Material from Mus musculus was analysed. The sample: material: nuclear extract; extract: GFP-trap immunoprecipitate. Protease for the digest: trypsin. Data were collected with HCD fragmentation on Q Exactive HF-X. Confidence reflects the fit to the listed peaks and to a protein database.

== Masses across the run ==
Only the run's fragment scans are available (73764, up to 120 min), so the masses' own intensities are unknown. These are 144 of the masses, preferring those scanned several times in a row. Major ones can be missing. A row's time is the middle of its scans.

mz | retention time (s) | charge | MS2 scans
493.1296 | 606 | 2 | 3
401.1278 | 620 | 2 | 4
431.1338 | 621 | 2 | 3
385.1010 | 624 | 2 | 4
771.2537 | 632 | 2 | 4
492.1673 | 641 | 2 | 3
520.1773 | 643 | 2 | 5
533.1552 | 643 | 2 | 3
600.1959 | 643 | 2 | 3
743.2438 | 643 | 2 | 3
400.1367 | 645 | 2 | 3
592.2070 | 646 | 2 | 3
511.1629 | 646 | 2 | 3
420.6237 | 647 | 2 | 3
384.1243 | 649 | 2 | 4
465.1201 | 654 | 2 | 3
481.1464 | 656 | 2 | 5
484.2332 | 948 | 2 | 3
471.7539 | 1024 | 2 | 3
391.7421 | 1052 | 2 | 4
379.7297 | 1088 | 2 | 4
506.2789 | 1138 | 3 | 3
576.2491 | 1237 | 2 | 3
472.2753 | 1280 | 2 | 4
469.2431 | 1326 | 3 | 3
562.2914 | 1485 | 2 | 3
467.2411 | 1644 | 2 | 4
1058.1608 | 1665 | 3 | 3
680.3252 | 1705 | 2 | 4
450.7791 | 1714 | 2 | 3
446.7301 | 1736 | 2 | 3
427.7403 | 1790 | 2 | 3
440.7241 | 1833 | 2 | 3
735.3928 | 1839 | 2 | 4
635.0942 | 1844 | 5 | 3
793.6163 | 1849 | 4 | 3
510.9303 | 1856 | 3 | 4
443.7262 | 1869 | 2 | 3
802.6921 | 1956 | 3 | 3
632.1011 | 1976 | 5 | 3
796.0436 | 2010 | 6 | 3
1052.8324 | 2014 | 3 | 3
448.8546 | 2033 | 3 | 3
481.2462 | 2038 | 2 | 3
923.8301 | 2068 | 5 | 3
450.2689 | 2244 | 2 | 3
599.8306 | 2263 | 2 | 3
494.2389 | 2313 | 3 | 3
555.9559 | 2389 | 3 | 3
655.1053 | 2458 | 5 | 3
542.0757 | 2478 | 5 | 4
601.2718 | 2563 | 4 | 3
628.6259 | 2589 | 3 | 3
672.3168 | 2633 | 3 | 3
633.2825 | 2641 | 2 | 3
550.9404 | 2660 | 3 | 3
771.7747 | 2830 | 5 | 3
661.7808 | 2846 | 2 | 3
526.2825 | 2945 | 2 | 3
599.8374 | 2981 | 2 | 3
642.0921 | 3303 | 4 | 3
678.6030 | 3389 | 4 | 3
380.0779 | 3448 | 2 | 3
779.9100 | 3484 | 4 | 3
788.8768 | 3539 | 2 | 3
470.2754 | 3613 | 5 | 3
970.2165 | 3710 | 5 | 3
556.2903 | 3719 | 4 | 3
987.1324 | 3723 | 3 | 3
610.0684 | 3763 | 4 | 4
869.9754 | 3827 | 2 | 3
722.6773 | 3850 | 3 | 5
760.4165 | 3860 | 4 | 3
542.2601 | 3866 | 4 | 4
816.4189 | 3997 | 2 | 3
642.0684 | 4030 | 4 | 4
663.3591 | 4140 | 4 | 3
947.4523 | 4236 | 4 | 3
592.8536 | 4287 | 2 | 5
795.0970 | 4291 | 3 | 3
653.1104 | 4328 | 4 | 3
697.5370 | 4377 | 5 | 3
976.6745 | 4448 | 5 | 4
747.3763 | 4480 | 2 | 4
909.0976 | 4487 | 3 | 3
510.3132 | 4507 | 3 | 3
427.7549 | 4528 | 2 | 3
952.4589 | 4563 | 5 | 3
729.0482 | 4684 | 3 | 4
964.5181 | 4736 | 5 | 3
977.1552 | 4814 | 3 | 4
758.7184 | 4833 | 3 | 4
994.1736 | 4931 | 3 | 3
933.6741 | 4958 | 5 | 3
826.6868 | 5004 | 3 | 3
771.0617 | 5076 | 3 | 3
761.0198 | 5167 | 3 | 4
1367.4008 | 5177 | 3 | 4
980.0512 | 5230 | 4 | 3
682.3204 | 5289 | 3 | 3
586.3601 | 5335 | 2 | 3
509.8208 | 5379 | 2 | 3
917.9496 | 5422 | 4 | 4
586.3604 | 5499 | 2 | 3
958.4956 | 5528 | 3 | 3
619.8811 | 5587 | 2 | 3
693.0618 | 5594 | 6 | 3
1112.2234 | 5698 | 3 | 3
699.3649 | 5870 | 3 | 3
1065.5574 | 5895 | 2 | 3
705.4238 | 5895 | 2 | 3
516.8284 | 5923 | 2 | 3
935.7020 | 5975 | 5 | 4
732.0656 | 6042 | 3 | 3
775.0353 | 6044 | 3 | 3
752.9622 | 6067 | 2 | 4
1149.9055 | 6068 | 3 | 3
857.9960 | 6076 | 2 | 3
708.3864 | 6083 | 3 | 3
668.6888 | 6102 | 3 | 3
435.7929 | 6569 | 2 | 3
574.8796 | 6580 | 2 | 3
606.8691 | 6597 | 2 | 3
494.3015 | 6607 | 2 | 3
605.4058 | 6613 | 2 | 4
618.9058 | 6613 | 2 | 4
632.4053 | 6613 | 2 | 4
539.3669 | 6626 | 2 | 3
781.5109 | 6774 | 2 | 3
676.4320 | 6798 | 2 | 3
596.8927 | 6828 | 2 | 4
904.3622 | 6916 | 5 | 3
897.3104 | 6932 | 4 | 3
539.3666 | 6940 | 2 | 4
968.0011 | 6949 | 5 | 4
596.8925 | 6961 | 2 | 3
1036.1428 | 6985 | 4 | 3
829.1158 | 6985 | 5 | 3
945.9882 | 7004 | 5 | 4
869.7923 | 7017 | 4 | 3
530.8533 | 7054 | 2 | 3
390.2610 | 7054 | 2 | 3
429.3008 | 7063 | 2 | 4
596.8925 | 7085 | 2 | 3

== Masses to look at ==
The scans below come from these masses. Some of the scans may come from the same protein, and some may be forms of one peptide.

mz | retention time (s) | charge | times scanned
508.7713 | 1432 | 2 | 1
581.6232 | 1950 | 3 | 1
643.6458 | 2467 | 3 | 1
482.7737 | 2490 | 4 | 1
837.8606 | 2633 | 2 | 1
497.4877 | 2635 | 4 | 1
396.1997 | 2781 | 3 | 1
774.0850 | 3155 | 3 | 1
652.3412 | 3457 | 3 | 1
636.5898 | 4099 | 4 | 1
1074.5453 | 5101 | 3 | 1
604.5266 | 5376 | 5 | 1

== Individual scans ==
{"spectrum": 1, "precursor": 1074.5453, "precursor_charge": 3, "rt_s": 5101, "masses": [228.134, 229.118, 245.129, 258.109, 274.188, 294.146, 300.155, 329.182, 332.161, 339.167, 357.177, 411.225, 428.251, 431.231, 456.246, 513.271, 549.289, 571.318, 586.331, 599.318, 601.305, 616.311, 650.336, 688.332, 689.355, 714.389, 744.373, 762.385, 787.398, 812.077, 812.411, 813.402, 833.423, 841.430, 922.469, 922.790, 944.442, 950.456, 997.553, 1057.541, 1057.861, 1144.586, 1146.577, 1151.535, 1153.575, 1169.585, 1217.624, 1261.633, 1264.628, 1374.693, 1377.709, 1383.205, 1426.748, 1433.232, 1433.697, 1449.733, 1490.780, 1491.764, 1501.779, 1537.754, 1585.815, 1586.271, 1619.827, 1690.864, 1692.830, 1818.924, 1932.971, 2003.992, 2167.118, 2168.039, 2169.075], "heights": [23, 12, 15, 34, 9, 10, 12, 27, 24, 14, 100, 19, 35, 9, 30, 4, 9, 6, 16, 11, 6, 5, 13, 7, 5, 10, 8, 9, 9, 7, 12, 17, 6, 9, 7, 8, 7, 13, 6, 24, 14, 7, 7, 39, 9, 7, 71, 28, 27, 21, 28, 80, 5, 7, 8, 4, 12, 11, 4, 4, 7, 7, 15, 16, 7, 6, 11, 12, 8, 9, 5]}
What it could be: not identified

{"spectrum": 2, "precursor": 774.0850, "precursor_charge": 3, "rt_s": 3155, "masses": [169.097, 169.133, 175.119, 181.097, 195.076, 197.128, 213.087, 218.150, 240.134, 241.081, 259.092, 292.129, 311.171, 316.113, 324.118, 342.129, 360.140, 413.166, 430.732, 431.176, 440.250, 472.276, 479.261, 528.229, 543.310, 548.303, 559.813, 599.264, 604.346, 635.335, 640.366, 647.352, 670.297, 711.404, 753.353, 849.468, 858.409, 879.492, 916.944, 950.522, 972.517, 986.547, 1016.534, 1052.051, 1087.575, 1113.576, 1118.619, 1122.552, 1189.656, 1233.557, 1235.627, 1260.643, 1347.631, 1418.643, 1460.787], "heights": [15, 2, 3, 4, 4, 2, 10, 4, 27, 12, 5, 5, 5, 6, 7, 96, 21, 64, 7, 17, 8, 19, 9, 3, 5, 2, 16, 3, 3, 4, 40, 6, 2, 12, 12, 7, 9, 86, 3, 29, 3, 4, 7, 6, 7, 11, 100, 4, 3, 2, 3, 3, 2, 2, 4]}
What it could be:
#1 LTSRQPVGFVIFDSRAGAEAAK, 0.90
Labelled peaks: 197.128 -> b2-H2O, 218.150 -> y2, 430.732 -> y9++, 543.310 -> b10++, 986.547 -> b9, 1016.534 -> b19++, 1052.051 -> b20++, 1087.575 -> b21++, 1122.552 -> y11, 1235.627 -> y12, 1460.787 -> b13

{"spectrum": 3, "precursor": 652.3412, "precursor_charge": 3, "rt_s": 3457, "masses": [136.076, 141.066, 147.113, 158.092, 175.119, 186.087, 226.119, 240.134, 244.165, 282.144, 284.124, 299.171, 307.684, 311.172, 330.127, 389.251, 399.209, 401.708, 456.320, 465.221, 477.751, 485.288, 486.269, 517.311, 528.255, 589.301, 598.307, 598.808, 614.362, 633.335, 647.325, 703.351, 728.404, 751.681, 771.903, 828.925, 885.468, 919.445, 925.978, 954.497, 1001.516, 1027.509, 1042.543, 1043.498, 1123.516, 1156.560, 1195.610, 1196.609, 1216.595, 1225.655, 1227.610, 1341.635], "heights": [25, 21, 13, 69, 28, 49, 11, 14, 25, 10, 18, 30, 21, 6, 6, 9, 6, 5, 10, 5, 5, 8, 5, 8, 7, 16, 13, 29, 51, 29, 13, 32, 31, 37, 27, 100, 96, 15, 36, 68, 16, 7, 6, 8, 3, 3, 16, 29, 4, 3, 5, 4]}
What it could be:
#1 NALNGIRFDPENPQTLR, 0.99
Labelled peaks: 158.092 -> a2, 175.119 -> y1, 186.087 -> b2, 226.119 -> int PQ, 282.144 -> b3-NH3, 299.171 -> b3, 307.684 -> y5++, 389.251 -> y3, 477.751 -> y8++, 517.311 -> y4, 614.362 -> y5, 728.404 -> y6, 771.903 -> y13++, 828.925 -> y14++, 885.468 -> y15++, 954.497 -> y8, 1001.516 -> b9, 1216.595 -> y10, 1227.610 -> b11

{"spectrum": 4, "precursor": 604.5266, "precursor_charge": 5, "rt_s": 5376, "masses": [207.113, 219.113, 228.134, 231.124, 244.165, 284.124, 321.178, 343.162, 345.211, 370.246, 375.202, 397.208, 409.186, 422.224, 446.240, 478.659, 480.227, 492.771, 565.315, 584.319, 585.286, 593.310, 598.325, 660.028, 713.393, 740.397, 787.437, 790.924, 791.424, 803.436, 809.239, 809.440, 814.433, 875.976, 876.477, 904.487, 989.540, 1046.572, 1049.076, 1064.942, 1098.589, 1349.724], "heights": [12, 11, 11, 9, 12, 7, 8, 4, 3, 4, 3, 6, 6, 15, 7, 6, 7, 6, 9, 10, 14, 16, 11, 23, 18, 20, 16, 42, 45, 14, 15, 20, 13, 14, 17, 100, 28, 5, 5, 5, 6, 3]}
What it could be:
#1 FAINFFTSIGLGGLTDELREHLKNTPK, 0.90
Labelled peaks: 219.113 -> b2, 228.134 -> int IN, 244.165 -> y2, 345.211 -> y3, 375.202 -> int INF, 409.186 -> int NFF, 446.240 -> b4, 565.315 -> y14+++, 584.319 -> y15+++, 593.310 -> b5, 660.028 -> y18+++, 740.397 -> y12++, 790.924 -> y13++, 791.424 -> y13++ M+1, 809.440 -> y22+++, 875.976 -> y15++, 876.477 -> y15++ M+1, 904.487 -> y16++, 989.540 -> y18++

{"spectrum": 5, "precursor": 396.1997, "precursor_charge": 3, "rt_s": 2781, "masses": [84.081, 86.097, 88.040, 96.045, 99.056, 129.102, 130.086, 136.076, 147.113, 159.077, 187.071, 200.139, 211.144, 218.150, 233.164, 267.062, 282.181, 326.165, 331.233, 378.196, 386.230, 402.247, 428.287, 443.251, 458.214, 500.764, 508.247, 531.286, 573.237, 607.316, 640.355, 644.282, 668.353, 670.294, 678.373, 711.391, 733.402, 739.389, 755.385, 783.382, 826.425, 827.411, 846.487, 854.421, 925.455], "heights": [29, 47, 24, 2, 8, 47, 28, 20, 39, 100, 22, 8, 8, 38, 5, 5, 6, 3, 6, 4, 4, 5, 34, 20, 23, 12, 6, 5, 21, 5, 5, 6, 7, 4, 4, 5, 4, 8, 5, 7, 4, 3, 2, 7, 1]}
What it could be:
#1 DADWRDPLAK, 0.99
Labelled peaks: 84.081 -> imm(K-NH3), 86.097 -> imm(L/I), 88.040 -> a1, 129.102 -> y1-H2O, 130.086 -> y1-NH3, 147.113 -> y1, 159.077 -> a2, 187.071 -> b2, 200.139 -> y2-H2O, 211.144 -> int PL, 218.150 -> y2, 282.181 -> int PLA, 331.233 -> y3, 428.287 -> y4, 443.251 -> y7++, 458.214 -> int DWR, 500.764 -> y8++, 573.237 -> int DWRD, 644.282 -> b5

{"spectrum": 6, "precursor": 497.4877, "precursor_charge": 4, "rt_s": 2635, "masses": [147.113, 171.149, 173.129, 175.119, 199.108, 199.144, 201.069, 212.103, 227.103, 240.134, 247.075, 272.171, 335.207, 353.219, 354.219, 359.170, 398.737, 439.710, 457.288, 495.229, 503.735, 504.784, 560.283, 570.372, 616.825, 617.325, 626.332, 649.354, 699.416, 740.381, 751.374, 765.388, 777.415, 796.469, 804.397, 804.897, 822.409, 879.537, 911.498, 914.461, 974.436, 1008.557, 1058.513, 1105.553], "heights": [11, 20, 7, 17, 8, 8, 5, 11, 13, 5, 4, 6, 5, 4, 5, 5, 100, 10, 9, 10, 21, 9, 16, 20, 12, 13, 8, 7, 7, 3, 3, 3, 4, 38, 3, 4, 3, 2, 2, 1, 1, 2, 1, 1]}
What it could be:
#1 MDPNFMENEEKYKAIK, 0.90
Labelled peaks: 147.113 -> y1, 247.075 -> b2, 617.325 -> y10-H2O++, 626.332 -> y10++, 765.388 -> y12++, 822.409 -> y13++, 879.537 -> y7

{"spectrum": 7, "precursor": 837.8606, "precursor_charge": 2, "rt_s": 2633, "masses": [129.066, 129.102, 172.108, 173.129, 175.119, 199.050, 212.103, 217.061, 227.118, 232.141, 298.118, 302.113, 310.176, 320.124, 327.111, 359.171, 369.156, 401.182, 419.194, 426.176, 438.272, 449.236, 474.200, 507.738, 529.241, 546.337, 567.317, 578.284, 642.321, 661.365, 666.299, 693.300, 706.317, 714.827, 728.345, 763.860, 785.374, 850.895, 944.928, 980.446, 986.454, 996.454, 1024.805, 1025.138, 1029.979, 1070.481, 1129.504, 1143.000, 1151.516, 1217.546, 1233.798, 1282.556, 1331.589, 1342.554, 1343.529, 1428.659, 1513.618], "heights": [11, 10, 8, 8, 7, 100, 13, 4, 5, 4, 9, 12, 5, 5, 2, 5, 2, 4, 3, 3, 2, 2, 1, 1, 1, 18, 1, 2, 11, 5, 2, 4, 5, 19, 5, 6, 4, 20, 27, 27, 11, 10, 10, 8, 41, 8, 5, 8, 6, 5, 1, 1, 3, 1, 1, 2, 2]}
What it could be:
#1 MDPNFMENEEKYK, 0.90
Labelled peaks: 129.102 -> y1-H2O, 310.176 -> y2, 438.272 -> y3, 567.317 -> y4, 666.299 -> y10++, 706.317 -> y11-NH3++, 714.827 -> y11++, 1070.481 -> y8, 1217.546 -> y9, 1331.589 -> y10, 1428.659 -> y11

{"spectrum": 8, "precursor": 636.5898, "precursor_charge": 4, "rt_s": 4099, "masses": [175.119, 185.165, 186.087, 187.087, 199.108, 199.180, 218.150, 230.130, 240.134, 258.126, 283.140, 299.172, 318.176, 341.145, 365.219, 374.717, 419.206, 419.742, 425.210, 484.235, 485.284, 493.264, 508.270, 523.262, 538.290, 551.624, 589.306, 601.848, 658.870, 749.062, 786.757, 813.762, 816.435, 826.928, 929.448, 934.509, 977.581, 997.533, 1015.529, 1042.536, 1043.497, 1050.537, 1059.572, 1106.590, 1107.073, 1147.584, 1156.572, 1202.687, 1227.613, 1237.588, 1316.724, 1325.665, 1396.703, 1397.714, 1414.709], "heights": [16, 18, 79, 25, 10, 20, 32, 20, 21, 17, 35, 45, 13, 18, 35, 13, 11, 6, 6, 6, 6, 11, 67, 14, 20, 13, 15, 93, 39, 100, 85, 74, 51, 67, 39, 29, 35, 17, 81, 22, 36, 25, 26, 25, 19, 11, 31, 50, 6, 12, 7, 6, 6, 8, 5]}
Against scan 3, this peptide measures about 588.33 Da heavier. Shared peaks include that scan's b2, b3 and b11. Shifted by that mass, divided by the ion's charge: that scan's y3 to 977.581 (y8 here), y5 to 1202.687 (y10 here), y5++ to 601.848 (y10++ here), y6 to 1316.724 (y11 here).
What it could be:
#1 NALNGIRFDPENPQTLRLEFAK, 0.90
Labelled peaks: 186.087 -> b2, 218.150 -> y2, 299.172 -> b3, 341.145 -> int PEN, 365.219 -> y3, 419.206 -> int RFD, 601.848 -> y10++, 658.870 -> y11++, 749.062 -> y19+++, 786.757 -> y20+++, 977.581 -> y8, 1202.687 -> y10, 1227.613 -> b11, 1316.724 -> y11

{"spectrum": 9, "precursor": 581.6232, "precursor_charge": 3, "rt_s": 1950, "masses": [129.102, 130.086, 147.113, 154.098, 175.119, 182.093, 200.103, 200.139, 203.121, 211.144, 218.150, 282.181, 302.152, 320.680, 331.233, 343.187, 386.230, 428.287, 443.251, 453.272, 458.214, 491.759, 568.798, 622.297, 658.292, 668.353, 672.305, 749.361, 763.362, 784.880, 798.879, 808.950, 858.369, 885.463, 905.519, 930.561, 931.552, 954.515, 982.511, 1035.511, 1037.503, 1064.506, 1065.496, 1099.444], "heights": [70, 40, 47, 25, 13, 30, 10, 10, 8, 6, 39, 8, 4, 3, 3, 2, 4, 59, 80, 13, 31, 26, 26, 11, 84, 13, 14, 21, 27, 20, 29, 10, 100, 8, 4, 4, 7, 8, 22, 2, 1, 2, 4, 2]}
Relative to scan 5, the neutral mass is about 556.27 Da heavier. The peaks in common include that scan's y1, y2, y3, y4 and y7++.
What it could be:
#1 AQNSRDADWRDPLAK, 0.99
Labelled peaks: 129.102 -> y1-H2O, 130.086 -> y1-NH3, 147.113 -> y1, 182.093 -> b2-H2O, 200.103 -> b2, 200.139 -> y2-H2O, 211.144 -> int PL, 218.150 -> y2, 282.181 -> int PLA, 331.233 -> y3, 343.187 -> int WR, 428.287 -> y4, 443.251 -> y7++, 458.214 -> int DWR, 491.759 -> y8-H2O++, 658.292 -> b11++, 672.305 -> b6, 763.362 -> b13++, 798.879 -> b14++, 858.369 -> b8, 982.511 -> y8-H2O

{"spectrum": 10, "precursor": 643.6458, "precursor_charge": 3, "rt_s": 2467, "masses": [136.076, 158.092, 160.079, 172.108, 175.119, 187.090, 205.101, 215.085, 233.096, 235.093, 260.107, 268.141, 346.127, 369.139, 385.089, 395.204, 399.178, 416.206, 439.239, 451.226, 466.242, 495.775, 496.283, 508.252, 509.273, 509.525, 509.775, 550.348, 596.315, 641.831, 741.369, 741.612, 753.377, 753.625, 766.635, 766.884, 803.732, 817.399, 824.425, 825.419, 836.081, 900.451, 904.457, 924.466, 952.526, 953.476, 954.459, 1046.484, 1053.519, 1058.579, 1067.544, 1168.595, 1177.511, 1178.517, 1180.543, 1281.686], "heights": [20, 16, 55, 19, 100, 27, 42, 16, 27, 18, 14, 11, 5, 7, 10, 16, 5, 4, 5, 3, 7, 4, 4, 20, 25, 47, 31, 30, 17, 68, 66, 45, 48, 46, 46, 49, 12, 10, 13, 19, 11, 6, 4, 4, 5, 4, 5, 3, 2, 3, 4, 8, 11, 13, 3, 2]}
What it could be:
#1 MMQEQITDKSSLAYQR, 0.90
Labelled peaks: 136.076 -> imm(Y), 158.092 -> y1-NH3, 175.119 -> y1, 235.093 -> a2, 466.242 -> y3, 824.425 -> y7, 825.419 -> y14-NH3++, 952.526 -> y8, 1067.544 -> y9, 1168.595 -> y10, 1281.686 -> y11

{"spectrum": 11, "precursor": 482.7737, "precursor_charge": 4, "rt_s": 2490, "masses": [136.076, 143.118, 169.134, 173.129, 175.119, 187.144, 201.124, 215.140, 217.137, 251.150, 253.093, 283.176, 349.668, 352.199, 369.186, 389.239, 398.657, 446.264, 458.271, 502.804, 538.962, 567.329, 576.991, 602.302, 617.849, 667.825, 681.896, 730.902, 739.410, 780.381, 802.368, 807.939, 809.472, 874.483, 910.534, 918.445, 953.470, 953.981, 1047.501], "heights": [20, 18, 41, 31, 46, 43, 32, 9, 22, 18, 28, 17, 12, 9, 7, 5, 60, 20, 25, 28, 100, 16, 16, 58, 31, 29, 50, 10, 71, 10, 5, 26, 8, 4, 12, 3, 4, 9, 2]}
What it could be:
#1 VTIHDKTEINLVSFRR, 0.99
Labelled peaks: 173.129 -> a2, 175.119 -> y1, 187.144 -> int TI-CO, 201.124 -> b2, 215.140 -> int TI, 251.150 -> int IH, 253.093 -> int HD, 352.199 -> int TIH, 389.239 -> y6++, 446.264 -> y7++, 502.804 -> y8++, 538.962 -> y13+++, 567.329 -> y9++, 617.849 -> y10++, 681.896 -> y11++, 730.902 -> y12-NH3++, 739.410 -> y12++, 807.939 -> y13++, 874.483 -> y7-NH3

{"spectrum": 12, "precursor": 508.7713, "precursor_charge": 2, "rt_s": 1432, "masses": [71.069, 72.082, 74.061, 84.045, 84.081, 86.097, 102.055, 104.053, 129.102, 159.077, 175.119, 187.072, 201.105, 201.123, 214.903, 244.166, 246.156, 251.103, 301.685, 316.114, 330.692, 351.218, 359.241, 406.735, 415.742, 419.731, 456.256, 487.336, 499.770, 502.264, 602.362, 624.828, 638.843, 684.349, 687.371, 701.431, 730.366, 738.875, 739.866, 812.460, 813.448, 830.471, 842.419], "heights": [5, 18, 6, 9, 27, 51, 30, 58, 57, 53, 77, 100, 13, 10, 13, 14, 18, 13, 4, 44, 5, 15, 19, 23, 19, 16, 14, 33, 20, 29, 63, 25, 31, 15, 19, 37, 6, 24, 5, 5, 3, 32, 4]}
What it could be:
#1 GEEVDKLAR, 0.99
Labelled peaks: 72.082 -> imm(V), 84.045 -> imm(E-H2O), 84.081 -> imm(K-NH3), 86.097 -> imm(L/I), 102.055 -> imm(E), 159.077 -> a2, 175.119 -> y1, 187.072 -> b2, 246.156 -> y2, 301.685 -> y5++, 316.114 -> b3, 351.218 -> y6++, 359.241 -> y3, 406.735 -> y7-H2O++, 415.742 -> y7++, 487.336 -> y4, 499.770 -> precursor-H2O++, 602.362 -> y5, 701.431 -> y6, 812.460 -> y7-H2O, 813.448 -> y7-NH3, 830.471 -> y7, 842.419 -> b8

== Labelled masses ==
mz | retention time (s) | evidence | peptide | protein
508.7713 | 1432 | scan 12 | GEEVDKLAR | Cwc22
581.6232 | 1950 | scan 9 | AQNSRDADWRDPLAK | Cwc22
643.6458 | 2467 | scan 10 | MMQEQITDKSSLAYQR | Cwc22
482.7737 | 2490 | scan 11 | VTIHDKTEINLVSFRR | Cwc22
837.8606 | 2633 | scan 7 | MDPNFMENEEKYK | Cwc22
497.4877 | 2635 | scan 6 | MDPNFMENEEKYKAIK | Cwc22
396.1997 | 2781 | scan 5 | DADWRDPLAK | Cwc22
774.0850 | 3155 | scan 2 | LTSRQPVGFVIFDSRAGAEAAK | Rbpms2
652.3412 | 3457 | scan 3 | NALNGIRFDPENPQTLR | Rbpms2
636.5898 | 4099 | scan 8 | NALNGIRFDPENPQTLRLEFAK | Rbpms2
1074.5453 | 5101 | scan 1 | unlabelled | -
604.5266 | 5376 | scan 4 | FAINFFTSIGLGGLTDELREHLKNTPK | Cwc22

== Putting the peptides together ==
- Scans 2, 3 and 8: 3 peptides of RNA-binding protein with multiple splicing 2 (Rbpms2, Q8VC52). These scans cover residues 58-101 of its 206 residues.
- Scans 4, 5, 6, 7, 9, 10, 11 and 12: 8 peptides of Pre-mRNA-splicing factor CWC22 homolog (Cwc22, Q8C5N3). These scans cover residues 139-154, 385-400, 441-456, 625-651, 732-740 and 773-787 of its 908 residues.